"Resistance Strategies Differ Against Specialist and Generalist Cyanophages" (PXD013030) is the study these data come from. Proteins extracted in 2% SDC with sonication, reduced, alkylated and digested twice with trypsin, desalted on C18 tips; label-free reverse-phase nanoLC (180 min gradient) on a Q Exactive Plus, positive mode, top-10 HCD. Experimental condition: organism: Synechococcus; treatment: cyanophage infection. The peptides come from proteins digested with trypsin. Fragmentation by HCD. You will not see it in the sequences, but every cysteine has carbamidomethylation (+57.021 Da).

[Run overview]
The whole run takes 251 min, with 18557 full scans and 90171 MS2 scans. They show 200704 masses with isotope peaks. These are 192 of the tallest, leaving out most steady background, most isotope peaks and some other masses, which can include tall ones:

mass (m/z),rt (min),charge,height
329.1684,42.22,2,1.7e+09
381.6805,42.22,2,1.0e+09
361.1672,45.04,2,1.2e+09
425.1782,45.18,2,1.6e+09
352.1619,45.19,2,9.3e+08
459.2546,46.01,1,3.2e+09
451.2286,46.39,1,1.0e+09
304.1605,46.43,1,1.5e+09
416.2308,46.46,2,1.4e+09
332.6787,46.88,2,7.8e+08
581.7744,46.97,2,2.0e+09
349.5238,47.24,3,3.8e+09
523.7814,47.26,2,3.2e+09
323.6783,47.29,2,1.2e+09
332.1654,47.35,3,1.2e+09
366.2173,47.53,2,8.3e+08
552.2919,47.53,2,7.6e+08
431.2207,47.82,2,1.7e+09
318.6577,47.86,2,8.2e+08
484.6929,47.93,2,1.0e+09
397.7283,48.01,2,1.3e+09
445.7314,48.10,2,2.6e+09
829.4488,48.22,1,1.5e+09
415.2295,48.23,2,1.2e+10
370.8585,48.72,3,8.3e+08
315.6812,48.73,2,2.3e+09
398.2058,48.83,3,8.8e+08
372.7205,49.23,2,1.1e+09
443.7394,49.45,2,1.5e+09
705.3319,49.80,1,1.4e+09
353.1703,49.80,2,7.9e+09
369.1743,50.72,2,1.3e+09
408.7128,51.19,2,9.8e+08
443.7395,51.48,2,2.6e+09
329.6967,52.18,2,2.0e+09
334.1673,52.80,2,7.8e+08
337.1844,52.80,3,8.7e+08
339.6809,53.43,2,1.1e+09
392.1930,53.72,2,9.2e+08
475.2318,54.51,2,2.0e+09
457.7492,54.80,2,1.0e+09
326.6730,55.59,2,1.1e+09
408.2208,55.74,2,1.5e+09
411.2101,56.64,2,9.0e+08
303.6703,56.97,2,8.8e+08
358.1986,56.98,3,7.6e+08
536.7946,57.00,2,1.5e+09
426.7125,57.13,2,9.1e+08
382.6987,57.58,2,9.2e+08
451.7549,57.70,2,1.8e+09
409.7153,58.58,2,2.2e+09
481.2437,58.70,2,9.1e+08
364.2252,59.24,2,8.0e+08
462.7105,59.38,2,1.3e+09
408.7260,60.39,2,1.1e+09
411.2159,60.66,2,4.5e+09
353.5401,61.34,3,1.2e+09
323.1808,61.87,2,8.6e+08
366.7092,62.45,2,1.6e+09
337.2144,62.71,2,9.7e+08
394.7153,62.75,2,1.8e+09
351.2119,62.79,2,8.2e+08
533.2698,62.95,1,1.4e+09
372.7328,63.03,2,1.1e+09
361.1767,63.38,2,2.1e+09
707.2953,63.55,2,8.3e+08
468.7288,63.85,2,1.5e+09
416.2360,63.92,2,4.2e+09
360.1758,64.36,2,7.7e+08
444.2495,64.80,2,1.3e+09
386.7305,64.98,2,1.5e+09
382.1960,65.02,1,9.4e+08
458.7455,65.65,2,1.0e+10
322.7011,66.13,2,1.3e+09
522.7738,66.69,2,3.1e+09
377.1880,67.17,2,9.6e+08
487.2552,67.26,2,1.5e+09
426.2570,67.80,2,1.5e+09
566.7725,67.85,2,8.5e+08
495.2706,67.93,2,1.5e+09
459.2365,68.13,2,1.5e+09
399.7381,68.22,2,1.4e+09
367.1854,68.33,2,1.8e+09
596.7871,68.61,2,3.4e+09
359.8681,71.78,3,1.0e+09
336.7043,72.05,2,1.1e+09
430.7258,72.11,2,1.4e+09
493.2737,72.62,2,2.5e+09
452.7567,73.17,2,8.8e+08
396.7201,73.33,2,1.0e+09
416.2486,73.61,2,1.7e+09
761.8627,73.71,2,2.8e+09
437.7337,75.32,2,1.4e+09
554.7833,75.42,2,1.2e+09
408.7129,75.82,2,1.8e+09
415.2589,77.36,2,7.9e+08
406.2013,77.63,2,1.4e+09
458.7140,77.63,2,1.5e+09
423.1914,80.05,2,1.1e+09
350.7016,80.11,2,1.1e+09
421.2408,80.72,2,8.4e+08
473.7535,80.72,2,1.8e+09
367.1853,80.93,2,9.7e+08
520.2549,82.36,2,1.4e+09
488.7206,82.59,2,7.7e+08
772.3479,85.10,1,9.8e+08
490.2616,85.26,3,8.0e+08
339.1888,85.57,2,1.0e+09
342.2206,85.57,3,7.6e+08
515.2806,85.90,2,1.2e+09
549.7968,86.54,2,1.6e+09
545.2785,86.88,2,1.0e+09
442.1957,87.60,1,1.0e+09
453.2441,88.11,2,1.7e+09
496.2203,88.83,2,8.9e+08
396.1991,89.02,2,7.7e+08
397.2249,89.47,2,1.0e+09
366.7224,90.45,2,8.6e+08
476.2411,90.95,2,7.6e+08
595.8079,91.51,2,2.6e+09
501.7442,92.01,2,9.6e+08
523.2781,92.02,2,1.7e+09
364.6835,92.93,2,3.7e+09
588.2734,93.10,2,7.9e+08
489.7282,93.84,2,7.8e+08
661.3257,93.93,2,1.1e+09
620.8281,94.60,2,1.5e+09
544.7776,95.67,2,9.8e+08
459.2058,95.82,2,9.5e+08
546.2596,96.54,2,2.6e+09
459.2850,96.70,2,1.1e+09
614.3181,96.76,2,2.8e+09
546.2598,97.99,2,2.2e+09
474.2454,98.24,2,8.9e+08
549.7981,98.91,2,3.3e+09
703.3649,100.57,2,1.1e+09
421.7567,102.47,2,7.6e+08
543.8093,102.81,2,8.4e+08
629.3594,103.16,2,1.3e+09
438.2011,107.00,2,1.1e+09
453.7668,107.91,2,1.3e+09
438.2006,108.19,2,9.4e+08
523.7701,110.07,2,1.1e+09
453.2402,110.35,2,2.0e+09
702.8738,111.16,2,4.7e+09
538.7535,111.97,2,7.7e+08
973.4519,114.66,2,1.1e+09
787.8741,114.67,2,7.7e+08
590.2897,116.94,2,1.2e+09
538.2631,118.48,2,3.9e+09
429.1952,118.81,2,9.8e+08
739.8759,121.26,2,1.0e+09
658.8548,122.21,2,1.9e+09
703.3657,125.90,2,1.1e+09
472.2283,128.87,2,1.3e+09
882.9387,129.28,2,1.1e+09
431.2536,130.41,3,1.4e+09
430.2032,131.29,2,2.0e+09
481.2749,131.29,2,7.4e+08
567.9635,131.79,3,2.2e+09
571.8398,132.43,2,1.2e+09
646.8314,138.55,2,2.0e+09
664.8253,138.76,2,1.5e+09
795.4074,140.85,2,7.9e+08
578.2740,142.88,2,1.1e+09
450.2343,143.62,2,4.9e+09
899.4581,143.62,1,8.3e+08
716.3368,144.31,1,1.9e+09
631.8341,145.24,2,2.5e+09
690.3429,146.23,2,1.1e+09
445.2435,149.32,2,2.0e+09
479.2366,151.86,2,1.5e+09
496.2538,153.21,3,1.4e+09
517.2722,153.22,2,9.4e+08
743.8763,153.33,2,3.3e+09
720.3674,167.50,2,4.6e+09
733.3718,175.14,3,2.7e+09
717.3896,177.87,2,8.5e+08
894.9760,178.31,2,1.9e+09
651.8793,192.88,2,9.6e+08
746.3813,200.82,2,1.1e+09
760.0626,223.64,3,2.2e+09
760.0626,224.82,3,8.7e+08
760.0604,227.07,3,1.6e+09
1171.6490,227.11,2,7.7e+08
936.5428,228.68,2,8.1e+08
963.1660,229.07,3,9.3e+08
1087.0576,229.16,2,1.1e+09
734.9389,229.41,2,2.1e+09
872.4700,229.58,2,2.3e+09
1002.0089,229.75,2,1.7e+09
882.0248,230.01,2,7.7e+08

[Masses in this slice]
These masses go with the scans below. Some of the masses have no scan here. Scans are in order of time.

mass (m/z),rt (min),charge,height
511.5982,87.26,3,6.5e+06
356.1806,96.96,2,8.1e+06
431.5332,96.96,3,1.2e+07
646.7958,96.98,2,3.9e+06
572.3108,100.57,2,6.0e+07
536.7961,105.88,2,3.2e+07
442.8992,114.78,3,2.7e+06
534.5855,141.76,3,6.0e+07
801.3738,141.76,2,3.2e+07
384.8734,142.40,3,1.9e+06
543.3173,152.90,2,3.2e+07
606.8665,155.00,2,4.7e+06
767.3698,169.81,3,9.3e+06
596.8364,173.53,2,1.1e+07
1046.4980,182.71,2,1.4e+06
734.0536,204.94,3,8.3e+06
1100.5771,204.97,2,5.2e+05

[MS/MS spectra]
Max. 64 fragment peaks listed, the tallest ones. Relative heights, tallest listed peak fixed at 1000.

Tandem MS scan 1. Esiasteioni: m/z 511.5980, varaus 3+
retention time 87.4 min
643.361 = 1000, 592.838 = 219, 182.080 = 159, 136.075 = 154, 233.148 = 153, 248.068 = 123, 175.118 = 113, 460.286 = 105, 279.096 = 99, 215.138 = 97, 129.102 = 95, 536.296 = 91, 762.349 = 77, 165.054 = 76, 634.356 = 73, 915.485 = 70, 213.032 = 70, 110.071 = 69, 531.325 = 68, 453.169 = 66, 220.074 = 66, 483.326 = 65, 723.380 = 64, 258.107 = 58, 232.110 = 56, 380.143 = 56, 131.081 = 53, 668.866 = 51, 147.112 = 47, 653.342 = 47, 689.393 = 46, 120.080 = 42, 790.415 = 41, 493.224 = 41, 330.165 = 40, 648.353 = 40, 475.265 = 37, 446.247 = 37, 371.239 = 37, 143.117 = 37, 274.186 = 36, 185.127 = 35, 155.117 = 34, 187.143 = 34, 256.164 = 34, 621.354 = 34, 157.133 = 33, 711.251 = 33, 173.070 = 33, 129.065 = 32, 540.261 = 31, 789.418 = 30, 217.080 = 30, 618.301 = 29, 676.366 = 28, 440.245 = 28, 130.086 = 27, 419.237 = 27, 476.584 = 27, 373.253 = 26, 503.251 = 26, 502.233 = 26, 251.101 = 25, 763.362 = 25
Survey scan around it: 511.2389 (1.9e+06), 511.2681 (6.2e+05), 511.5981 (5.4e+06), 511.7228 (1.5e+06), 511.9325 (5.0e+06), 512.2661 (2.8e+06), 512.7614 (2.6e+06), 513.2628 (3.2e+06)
Fragment annotation:
- 175.12: y1 +R
- 274.19: y2 +V
- 373.25: y3 +V
- 460.29: y4 +S
- 531.33: y5 +A
- 689.39: y7 +GT
- 915.49: y9 +PE
- 536.30: y10++ +R
- 592.84: y11++ +L
- 643.36: y12++ +T
- 723.38: y13++ +C
- 248.07: b2 +SC
- 618.30: b5 +TLR
- 634.36: y12-H2O++
- 493.22: b9-NH3++
- 220.07: a2
- 187.14: internal TL-CO
- 215.14: internal TL
- 371.24: internal TLR
Rank 1: SCTLRPEGTASVVR, probability 0.99

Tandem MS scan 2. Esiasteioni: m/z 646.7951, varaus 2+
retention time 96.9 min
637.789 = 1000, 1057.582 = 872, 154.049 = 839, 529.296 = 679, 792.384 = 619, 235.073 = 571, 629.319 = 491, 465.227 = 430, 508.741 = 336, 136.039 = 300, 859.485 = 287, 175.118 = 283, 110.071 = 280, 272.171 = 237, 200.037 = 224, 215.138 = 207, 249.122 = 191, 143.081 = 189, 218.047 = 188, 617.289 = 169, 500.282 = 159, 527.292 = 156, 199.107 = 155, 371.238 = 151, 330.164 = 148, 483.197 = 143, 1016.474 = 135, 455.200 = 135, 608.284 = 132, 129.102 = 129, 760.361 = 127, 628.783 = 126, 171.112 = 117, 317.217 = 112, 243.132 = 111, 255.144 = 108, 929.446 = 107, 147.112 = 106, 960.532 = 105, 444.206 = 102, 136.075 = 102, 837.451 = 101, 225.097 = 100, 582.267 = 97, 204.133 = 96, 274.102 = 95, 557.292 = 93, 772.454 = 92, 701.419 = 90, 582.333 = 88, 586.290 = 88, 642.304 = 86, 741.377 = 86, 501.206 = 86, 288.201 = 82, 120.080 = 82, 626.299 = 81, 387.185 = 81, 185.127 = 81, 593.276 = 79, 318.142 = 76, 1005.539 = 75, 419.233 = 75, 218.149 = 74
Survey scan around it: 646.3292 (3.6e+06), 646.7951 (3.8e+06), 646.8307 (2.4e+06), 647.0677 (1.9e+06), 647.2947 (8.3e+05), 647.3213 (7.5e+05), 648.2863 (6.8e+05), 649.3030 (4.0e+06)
Fragment annotation:
- 175.12: y1 +R
- 272.17: y2 +P
- 371.24: y3 +V
- 500.28: y4 +E
- 629.32: y5 +E
- 792.38: y6 +Y
- 929.45: y7 +H
- 465.23: y7++
- 1016.47: y8 +S
- 508.74: y8++
- 501.21: b4
- 255.14: y2-NH3
- 483.20: b4-H2O
- 249.12: a2
- 637.79: precursor-H2O++
- 110.07: immonium H
- 120.08: immonium F
- 136.08: immonium Y
Rank 1: EFSHYEEVPR, probability 0.99

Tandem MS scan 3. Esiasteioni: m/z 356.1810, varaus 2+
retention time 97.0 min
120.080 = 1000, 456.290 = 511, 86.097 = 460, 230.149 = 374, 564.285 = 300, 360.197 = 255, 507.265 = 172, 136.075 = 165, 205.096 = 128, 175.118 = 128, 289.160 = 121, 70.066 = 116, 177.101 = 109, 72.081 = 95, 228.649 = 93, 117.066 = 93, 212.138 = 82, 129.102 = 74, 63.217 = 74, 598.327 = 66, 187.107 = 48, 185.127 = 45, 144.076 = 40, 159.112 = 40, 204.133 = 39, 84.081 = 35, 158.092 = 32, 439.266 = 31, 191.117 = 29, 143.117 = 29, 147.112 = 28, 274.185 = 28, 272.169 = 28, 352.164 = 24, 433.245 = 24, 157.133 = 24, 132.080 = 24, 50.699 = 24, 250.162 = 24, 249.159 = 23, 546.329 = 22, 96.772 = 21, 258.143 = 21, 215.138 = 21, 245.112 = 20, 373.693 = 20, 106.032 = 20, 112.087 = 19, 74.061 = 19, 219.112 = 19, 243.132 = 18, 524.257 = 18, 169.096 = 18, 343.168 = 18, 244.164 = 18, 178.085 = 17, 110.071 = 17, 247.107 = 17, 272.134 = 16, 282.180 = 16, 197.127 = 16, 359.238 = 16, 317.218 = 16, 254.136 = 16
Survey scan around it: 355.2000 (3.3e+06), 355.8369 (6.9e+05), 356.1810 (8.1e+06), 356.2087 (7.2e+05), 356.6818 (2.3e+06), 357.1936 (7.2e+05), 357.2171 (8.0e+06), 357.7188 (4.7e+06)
Fragment annotation:
- 175.12: y1 +R
- 289.16: y3 +GG
- 360.20: y4 +A
- 507.27: y5 +F
- 254.14: y5++
- 564.29: y6 +G
- 205.10: b2 +FG
- 352.16: b3 +F
- 158.09: y1-NH3
- 272.13: y3-NH3
- 343.17: y4-NH3
- 177.10: a2
- 191.12: internal FA-CO
- 219.11: internal FA
- 112.09: immonium R-NH3
- 120.08: immonium F
Rank 1: FGFAGGR, probability 0.98

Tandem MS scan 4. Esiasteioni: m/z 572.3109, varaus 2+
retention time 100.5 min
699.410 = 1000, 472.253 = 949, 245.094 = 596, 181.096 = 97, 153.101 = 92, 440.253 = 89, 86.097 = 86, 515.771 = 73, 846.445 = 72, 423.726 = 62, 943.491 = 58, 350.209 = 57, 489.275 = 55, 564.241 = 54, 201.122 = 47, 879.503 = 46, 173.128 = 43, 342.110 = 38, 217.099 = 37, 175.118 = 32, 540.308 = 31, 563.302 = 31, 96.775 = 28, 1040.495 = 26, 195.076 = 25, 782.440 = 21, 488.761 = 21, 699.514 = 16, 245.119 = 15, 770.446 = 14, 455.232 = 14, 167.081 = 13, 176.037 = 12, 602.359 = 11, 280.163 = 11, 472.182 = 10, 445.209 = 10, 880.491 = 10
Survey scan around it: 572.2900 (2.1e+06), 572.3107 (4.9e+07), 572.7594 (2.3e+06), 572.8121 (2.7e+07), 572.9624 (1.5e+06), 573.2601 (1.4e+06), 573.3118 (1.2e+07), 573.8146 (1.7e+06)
Fragment annotation:
- 175.12: y1 +R
- 489.28: y4 +SVQ
- 602.36: y5 +I
- 699.41: y6 +P
- 350.21: y6++
- 846.45: y7 +M[Oxidation]
- 423.73: y7++
- 943.49: y8 +P
- 472.25: y8++
- 515.77: y9++ +S
- 201.12: b2 +LS
- 445.21: b4 +PM[Oxidation]
- 879.50: y8-CH4SO
- 440.25: y8-CH4SO++
- 280.16: b3-H2O
- 173.13: a2
- 540.31: precursor-CH4SO++
- 563.30: precursor-H2O++
- 217.10: internal PM[Oxidation]-CO
- 245.09: internal PM[Oxidation]
- 455.23: internal PM[Oxidation]PI
- 86.10: immonium L/I
Rank 1: LSPM[Oxidation]PISVQR, probability 0.99

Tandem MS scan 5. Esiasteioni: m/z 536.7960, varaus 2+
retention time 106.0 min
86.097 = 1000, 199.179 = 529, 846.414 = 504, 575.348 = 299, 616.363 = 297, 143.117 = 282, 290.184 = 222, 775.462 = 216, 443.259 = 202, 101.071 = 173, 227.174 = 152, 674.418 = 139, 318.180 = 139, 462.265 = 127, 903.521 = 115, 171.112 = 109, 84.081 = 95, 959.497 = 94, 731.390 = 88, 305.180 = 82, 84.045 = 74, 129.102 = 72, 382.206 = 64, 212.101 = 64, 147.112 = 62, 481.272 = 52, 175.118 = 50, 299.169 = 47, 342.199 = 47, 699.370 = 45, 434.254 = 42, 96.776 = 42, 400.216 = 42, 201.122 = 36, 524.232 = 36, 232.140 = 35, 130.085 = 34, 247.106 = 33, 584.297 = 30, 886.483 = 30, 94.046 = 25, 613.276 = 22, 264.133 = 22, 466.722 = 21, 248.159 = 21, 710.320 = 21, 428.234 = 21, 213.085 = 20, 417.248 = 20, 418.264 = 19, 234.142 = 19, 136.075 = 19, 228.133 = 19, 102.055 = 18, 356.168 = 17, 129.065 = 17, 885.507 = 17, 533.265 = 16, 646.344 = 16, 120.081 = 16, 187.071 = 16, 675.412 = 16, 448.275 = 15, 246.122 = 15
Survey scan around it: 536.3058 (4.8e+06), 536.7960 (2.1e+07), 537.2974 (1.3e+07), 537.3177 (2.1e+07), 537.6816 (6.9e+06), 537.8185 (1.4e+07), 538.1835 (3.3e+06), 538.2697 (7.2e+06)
Fragment annotation:
- 147.11: y1 +K
- 234.14: y2 +S
- 305.18: y3 +A
- 418.26: y4 +I
- 616.36: y6 +PT
- 731.39: y7 +D
- 846.41: y8 +D
- 959.50: y9 +L
- 227.17: b2 +LL
- 342.20: b3 +D
- 129.10: y1-H2O
- 130.09: y1-NH3
- 199.18: a2
- 213.09: internal DP
- 84.08: immonium K-NH3
- 86.10: immonium L/I
Rank 1: LLDDPTIASK, probability 0.99

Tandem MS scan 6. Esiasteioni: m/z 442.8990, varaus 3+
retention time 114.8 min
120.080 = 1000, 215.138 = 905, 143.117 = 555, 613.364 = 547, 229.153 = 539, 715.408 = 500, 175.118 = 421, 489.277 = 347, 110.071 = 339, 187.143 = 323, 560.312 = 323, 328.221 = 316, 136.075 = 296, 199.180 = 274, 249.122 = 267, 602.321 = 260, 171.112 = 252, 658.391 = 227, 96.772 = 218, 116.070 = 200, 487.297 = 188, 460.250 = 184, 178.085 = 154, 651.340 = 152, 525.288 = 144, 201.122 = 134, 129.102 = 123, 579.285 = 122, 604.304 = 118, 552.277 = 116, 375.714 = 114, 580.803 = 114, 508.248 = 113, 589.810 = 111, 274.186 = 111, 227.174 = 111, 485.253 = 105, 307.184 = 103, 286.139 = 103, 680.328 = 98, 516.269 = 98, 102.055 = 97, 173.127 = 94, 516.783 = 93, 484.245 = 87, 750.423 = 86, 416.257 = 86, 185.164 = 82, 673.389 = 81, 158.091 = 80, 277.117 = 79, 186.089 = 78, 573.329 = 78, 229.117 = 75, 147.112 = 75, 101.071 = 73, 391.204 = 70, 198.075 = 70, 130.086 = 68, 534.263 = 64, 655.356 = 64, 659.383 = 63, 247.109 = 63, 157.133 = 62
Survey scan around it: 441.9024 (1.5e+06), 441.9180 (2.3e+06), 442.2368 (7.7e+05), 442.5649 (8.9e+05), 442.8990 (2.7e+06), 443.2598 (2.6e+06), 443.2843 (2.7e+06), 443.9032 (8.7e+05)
Fragment annotation:
- 175.12: y1 +R
- 613.36: y5
- 307.18: y5++
- 750.42: y6 +H
- 375.71: y6++
- 525.29: y9++ +EGL
- 589.81: y10++ +E
- 277.12: b2 +FE
- 158.09: y1-NH3
- 580.80: y10-H2O++
- 249.12: a2
- 102.06: immonium E
- 110.07: immonium H
- 120.08: immonium F
Rank 1: FEEGLHPVIER selected as M+1, probability 0.98

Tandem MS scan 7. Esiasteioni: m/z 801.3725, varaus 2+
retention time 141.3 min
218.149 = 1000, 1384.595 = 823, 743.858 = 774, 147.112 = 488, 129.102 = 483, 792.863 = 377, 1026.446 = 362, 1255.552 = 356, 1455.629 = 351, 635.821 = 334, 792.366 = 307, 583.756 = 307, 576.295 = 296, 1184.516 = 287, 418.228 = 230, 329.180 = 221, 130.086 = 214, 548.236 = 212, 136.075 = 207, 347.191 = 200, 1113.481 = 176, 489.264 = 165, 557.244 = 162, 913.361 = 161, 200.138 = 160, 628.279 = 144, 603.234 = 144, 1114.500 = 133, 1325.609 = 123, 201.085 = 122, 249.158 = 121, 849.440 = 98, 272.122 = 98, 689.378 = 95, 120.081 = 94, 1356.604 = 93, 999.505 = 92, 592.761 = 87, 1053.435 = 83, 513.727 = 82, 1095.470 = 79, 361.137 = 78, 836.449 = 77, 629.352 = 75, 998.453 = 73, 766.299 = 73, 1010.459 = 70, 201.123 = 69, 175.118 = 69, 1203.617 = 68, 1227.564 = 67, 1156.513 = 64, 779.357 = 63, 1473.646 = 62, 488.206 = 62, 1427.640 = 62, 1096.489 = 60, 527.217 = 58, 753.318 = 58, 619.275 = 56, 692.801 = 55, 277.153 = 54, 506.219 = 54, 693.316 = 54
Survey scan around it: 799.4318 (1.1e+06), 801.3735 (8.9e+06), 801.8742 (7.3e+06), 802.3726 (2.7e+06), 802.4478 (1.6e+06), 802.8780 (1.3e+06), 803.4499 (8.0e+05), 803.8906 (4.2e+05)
Fragment annotation:
- 147.11: y1 +K
- 218.15: y2 +A
- 347.19: y3 +E
- 418.23: y4 +A
- 489.26: y5 +A
- 576.30: y6 +S
- 689.38: y7 +L
- 836.45: y8 +F
- 999.51: y9 +Y
- 635.82: y11++ +RD
- 743.86: y13++ +TD
- 488.21: b4
- 603.23: b5 +D
- 766.30: b6 +Y
- 913.36: b7 +F
- 1026.45: b8 +L
- 513.73: b8++
- 1113.48: b9 +S
- 557.24: b9++
- 1184.52: b10 +A
- 592.76: b10++
- 1255.55: b11 +A
- 628.28: b11++
- 1384.60: b12 +E
- 692.80: b12++
- 1455.63: b13 +A
- 129.10: y1-H2O
- 130.09: y1-NH3
- 200.14: y2-H2O
- 201.12: y2-NH3
- 329.18: y3-H2O
- 1095.47: b9-H2O
- 548.24: b9-H2O++
- 583.76: b10-H2O++
- 619.28: b11-H2O++
- 998.45: a8
- 1156.51: a10
- 1227.56: a11
- 1356.60: a12
- 1427.64: a13
- 792.37: precursor-H2O++
- 792.86: precursor-NH3++
- 201.09: internal AE
- 272.12: internal AAE
- 120.08: immonium F
- 136.08: immonium Y
Rank 1: DTDRDYFLSAAEAK, probability 0.99

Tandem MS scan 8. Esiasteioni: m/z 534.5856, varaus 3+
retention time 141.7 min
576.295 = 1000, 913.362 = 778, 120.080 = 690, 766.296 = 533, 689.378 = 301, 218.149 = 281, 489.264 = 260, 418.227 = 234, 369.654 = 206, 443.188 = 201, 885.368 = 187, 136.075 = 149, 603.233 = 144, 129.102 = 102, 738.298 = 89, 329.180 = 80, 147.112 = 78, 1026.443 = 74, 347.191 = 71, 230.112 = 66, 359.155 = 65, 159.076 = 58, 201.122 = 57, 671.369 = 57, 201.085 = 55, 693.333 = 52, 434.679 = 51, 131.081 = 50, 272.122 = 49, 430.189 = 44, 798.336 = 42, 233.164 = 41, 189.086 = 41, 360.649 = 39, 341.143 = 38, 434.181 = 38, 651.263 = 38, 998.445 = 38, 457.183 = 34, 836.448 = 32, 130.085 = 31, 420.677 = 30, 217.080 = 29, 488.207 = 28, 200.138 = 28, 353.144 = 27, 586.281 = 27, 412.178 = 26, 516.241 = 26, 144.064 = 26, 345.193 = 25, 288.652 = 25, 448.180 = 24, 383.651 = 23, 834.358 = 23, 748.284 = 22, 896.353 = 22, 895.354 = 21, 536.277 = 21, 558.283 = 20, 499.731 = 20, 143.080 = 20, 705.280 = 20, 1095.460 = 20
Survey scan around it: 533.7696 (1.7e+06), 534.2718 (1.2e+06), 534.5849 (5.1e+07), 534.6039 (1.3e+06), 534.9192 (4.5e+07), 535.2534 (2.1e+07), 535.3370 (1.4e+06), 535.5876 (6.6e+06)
Same neutral mass as scan 7, in a different charge state and at about the same time. Shared peaks include that scan's y1, y2, y3, y4, y5, y6, y7 and y8.
Fragment annotation:
- 147.11: y1 +K
- 218.15: y2 +A
- 347.19: y3 +E
- 418.23: y4 +A
- 489.26: y5 +A
- 576.30: y6 +S
- 288.65: y6++
- 689.38: y7 +L
- 345.19: y7++
- 836.45: y8 +F
- 693.33: y12++
- 217.08: b2 +DT
- 488.21: b4 +DR
- 603.23: b5 +D
- 766.30: b6 +Y
- 383.65: b6++
- 913.36: b7 +F
- 457.18: b7++
- 1026.44: b8 +L
- 129.10: y1-H2O
- 130.09: y1-NH3
- 200.14: y2-H2O
- 201.12: y2-NH3
- 329.18: y3-H2O
- 558.28: y6-H2O
- 671.37: y7-H2O
- 748.28: b6-H2O
- 895.35: b7-H2O
- 448.18: b7-H2O++
- 1095.46: b9-H2O
- 189.09: a2
- 738.30: a6
- 885.37: a7
- 998.45: a8
- 131.08: internal SA-CO
- 143.08: internal AA
- 159.08: internal SA
- 201.09: internal AE
- 230.11: internal SAA
- 272.12: internal AAE
- 359.16: internal SAAE
- 120.08: immonium F
- 136.08: immonium Y
- 896.35: b7-H2O isotope
Rank 1: DTDRDYFLSAAEAK, probability 0.99

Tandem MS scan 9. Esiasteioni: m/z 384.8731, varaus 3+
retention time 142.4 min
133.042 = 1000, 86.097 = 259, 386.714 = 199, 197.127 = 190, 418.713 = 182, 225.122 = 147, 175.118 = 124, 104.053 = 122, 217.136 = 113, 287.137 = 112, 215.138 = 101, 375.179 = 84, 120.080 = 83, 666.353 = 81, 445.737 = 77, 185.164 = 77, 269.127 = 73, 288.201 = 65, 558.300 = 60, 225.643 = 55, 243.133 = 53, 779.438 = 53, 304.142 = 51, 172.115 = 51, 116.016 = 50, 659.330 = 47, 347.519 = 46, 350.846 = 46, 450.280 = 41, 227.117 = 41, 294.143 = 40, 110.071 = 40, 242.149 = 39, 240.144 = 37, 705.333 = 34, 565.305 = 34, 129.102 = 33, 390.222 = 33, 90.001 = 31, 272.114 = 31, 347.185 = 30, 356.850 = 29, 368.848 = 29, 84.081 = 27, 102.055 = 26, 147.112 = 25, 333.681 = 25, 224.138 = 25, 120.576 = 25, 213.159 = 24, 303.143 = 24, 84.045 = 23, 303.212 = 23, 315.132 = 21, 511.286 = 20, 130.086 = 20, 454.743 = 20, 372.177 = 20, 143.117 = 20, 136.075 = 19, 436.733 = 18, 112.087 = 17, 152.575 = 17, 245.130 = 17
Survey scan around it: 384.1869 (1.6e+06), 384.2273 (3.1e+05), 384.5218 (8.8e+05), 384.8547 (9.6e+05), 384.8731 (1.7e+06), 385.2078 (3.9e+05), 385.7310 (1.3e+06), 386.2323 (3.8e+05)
Fragment annotation: none
Rank 1: no peptide assigned

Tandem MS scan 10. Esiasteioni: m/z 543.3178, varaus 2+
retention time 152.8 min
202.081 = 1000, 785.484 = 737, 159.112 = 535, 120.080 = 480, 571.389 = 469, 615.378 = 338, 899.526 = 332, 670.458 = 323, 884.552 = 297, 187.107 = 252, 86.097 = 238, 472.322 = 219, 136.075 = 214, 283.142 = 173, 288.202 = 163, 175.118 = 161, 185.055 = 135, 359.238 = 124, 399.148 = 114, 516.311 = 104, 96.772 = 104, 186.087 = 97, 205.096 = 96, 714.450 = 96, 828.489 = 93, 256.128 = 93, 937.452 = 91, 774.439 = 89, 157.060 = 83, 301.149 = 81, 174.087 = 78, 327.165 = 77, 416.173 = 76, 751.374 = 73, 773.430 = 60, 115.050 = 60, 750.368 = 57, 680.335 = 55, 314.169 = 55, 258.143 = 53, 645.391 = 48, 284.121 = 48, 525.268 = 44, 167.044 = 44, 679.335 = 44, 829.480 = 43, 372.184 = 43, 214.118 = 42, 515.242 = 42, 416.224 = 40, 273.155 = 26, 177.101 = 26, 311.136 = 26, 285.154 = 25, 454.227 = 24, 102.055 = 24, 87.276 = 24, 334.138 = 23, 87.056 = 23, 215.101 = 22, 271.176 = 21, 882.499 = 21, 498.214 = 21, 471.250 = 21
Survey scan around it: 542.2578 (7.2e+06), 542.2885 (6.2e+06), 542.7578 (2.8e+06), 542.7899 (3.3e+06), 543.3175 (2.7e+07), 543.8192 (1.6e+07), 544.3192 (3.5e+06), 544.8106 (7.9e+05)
Fragment annotation:
- 175.12: y1 +R
- 288.20: y2 +L
- 516.31: y4 +EV
- 615.38: y5 +V
- 714.45: y6 +V
- 828.49: y7 +N
- 899.53: y8 +A
- 187.11: b2 +SV
- 258.14: b3 +A
- 372.18: b4 +N
- 471.25: b5 +V
- 271.18: y2-NH3
- 882.50: y8-NH3
- 454.23: b5-NH3
- 159.11: a2
- 285.15: internal VAN
- 86.10: immonium L/I
- 87.06: immonium N
- 102.06: immonium E
Rank 1: SVANVVEVLR, probability 0.99

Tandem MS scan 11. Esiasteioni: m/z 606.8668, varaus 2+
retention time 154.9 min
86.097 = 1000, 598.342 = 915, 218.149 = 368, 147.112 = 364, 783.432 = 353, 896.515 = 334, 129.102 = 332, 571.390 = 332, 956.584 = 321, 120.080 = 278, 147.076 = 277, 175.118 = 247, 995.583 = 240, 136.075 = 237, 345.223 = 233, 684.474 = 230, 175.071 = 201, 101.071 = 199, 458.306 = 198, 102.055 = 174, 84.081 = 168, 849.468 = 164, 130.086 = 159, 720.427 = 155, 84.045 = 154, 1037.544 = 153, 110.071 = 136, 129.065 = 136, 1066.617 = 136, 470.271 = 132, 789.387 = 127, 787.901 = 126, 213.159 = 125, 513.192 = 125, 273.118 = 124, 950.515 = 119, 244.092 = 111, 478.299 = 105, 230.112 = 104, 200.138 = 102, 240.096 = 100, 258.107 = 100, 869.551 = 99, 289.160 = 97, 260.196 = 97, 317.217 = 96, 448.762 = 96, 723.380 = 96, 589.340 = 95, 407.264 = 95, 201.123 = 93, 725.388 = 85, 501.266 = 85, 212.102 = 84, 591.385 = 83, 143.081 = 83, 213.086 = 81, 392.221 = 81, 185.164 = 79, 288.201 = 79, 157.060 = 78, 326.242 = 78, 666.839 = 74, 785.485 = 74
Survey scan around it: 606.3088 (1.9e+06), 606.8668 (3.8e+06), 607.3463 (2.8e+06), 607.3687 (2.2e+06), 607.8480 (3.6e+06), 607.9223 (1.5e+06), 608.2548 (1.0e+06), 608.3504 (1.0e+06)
Fragment annotation:
- 147.11: y1 +K
- 218.15: y2 +A
- 317.22: y3 +V
- 470.27: b4
- 783.43: b7 +LAE
- 392.22: b7++
- 896.52: b8 +I
- 448.76: b8++
- 995.58: b9 +V
- 1066.62: b10 +A
- 129.10: y1-H2O
- 130.09: y1-NH3
- 200.14: y2-H2O
- 201.12: y2-NH3
- 84.05: immonium E-H2O
- 84.08: immonium K-NH3
- 86.10: immonium L/I
- 102.06: immonium E
Rank 1: RVVDLAEIVAK, probability 0.99

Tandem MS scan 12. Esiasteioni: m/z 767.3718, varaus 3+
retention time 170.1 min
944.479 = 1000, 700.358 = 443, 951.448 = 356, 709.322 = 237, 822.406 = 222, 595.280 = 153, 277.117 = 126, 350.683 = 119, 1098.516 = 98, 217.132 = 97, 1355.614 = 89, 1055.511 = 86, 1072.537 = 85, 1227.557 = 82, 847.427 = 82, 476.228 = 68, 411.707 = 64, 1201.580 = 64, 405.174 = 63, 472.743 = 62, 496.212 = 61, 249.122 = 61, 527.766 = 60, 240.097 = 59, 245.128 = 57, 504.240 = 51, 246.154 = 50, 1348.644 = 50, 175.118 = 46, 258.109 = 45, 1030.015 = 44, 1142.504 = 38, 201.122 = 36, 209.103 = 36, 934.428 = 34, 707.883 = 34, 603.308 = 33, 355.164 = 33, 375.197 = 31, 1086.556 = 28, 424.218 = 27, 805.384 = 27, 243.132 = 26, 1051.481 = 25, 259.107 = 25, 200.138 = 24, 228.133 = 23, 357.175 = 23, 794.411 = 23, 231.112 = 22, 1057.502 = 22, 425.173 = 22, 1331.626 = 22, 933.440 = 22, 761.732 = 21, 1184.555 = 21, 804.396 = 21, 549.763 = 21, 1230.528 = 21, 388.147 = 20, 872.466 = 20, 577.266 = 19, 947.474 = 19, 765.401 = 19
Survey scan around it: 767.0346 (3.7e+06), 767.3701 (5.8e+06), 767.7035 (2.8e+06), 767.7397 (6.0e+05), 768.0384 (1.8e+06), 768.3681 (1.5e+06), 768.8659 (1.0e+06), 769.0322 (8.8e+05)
Fragment annotation: none
Rank 1: none found

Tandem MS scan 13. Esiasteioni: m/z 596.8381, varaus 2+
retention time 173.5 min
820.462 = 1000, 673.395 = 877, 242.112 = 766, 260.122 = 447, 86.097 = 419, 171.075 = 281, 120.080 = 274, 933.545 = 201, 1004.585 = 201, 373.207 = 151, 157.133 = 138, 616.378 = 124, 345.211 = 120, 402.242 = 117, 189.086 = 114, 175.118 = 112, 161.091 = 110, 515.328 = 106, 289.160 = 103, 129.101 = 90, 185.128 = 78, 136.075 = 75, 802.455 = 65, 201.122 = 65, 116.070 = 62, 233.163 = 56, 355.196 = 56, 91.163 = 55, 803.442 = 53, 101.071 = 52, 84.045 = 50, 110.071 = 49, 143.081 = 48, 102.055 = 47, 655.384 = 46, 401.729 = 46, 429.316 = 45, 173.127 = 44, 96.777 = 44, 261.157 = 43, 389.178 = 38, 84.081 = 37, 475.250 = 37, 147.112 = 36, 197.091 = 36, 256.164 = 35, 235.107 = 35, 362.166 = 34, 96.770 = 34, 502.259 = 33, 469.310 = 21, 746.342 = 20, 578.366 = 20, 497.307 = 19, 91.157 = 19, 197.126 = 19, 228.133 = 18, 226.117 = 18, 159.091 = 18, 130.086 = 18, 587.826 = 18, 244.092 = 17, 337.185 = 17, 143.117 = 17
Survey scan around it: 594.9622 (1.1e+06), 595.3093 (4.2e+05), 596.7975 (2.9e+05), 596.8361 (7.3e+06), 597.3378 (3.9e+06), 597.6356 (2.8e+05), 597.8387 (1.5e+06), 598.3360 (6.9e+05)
Fragment annotation: none
Rank 1: no reliable match

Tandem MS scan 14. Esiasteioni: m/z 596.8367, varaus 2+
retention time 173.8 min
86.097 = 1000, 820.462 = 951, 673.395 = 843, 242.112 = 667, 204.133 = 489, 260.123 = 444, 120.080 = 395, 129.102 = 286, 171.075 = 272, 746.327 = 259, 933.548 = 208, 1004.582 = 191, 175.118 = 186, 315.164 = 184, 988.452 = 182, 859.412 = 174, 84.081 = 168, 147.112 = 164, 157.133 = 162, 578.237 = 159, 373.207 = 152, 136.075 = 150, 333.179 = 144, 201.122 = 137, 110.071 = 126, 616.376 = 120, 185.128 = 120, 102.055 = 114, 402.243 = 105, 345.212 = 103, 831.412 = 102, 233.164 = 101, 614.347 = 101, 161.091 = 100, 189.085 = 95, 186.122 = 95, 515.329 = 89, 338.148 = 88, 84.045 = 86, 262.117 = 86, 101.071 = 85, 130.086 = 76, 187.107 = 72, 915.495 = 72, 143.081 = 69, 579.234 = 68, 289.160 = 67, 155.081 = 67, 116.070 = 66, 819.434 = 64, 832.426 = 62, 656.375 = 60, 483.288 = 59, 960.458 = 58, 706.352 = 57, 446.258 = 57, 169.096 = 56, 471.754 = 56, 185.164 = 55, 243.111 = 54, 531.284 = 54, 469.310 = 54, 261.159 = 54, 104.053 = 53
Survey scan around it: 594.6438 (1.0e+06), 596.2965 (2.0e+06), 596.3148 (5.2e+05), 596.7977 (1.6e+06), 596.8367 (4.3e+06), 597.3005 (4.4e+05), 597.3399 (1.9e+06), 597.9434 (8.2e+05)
Fragment annotation: none
Rank 1: not identified

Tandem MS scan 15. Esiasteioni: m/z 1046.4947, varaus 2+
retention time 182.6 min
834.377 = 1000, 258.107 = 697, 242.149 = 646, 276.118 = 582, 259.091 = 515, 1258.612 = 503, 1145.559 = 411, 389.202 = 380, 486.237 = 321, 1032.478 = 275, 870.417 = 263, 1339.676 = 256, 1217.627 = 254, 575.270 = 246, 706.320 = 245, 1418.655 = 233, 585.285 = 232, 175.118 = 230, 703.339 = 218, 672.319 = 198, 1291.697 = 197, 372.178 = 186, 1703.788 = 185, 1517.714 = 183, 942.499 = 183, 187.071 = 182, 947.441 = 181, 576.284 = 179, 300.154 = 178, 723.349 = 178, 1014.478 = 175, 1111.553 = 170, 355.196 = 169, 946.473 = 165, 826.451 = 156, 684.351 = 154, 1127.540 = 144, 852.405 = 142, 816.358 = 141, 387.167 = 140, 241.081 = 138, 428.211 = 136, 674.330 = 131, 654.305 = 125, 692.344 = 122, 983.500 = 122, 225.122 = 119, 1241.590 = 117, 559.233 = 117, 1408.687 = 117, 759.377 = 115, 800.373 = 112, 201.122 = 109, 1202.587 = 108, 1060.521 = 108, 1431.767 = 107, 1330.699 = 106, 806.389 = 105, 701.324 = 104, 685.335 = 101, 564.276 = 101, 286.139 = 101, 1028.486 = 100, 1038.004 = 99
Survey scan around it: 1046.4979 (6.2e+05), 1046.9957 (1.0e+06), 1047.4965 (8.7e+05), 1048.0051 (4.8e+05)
Fragment annotation:
- 276.12: y2 +QE
- 389.20: y3 +L
- 575.27: y5 +GE
- 674.33: y6 +V
- 1060.52: y10
- 1258.61: y12 +PT
- 387.17: b4
- 486.24: b5 +V
- 706.32: b7 +GY
- 834.38: b8 +Q
- 1032.48: b10 +PT
- 1145.56: b11 +L
- 1202.59: b12 +G
- 1418.66: b14 +TD
- 1517.71: b15 +V
- 1703.79: b17 +GE
- 258.11: y2-H2O
- 259.09: y2-NH3
- 372.18: y3-NH3
- 1241.59: y12-NH3
- 1127.54: b11-H2O
- 806.39: a8
- 187.07: internal GE
- 242.15: internal LQ
- 286.14: internal VGE
- 300.15: internal GEL
- 355.20: internal PSAV
- 428.21: internal GELQ
- 585.29: internal PTLGTD
Rank 1: MPSAVGYQPTLGTDVGELQE, probability 0.95

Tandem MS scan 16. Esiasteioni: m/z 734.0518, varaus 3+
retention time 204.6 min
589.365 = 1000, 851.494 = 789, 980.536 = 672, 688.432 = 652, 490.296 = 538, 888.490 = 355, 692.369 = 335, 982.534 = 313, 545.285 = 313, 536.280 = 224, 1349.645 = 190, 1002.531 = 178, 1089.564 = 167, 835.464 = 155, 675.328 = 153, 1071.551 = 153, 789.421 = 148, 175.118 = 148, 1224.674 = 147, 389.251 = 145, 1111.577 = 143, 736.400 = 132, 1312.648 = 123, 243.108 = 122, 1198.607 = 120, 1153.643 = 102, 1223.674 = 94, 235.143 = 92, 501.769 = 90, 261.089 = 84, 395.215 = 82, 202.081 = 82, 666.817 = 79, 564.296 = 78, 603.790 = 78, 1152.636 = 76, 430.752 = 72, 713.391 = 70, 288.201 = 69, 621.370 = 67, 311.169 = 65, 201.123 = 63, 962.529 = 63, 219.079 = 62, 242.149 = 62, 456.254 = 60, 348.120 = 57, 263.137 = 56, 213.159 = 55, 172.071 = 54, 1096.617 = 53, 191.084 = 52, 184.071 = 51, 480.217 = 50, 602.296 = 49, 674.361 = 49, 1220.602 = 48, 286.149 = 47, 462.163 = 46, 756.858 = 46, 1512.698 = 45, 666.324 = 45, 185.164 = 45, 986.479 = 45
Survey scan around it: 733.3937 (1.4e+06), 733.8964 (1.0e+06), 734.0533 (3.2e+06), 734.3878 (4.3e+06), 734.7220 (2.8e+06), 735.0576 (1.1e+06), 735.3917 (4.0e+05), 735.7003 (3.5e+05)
Fragment annotation:
- 175.12: y1 +R
- 288.20: y2 +L
- 389.25: y3 +T
- 490.30: y4 +T
- 589.37: y5 +V
- 688.43: y6 +V
- 851.49: y7 +Y
- 1198.61: y10 +TMD
- 1312.65: y11 +N
- 213.16: b2 +VL
- 692.37: b6
- 789.42: b7 +P
- 395.22: b7++
- 888.49: b8 +V
- 1002.53: b9 +N
- 501.77: b9++
- 1349.65: b12 +TMD
- 675.33: b12++
- 1512.70: b13 +Y
- 756.86: b13++
- 674.36: b6-H2O
- 666.32: b12-H2O++
- 666.82: b12-NH3++
- 185.16: a2
- 201.12: internal VT
- 235.14: internal YV-CO
- 263.14: internal YV
- 311.17: internal PVN
- 348.12: internal TMD
- 462.16: internal NTMD
- 480.22: internal LHND
Rank 1: VLLHNDPVNTMDYVVTTLR, probability 0.95

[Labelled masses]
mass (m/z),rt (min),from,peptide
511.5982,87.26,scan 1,SCTLRPEGTASVVR
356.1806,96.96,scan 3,FGFAGGR
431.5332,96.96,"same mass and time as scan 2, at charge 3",EFSHYEEVPR
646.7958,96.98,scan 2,EFSHYEEVPR
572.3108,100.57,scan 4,LSPM[Oxidation]PISVQR
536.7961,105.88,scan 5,LLDDPTIASK
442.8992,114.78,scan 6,FEEGLHPVIER selected as M+1
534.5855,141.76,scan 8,DTDRDYFLSAAEAK
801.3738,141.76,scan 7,DTDRDYFLSAAEAK
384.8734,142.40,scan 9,unassigned
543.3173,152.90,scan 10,SVANVVEVLR
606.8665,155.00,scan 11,RVVDLAEIVAK
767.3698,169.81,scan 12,unassigned
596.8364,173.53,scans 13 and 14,unassigned
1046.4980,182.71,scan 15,MPSAVGYQPTLGTDVGELQE
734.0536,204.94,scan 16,VLLHNDPVNTMDYVVTTLR
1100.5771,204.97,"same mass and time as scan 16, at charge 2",VLLHNDPVNTMDYVVTTLR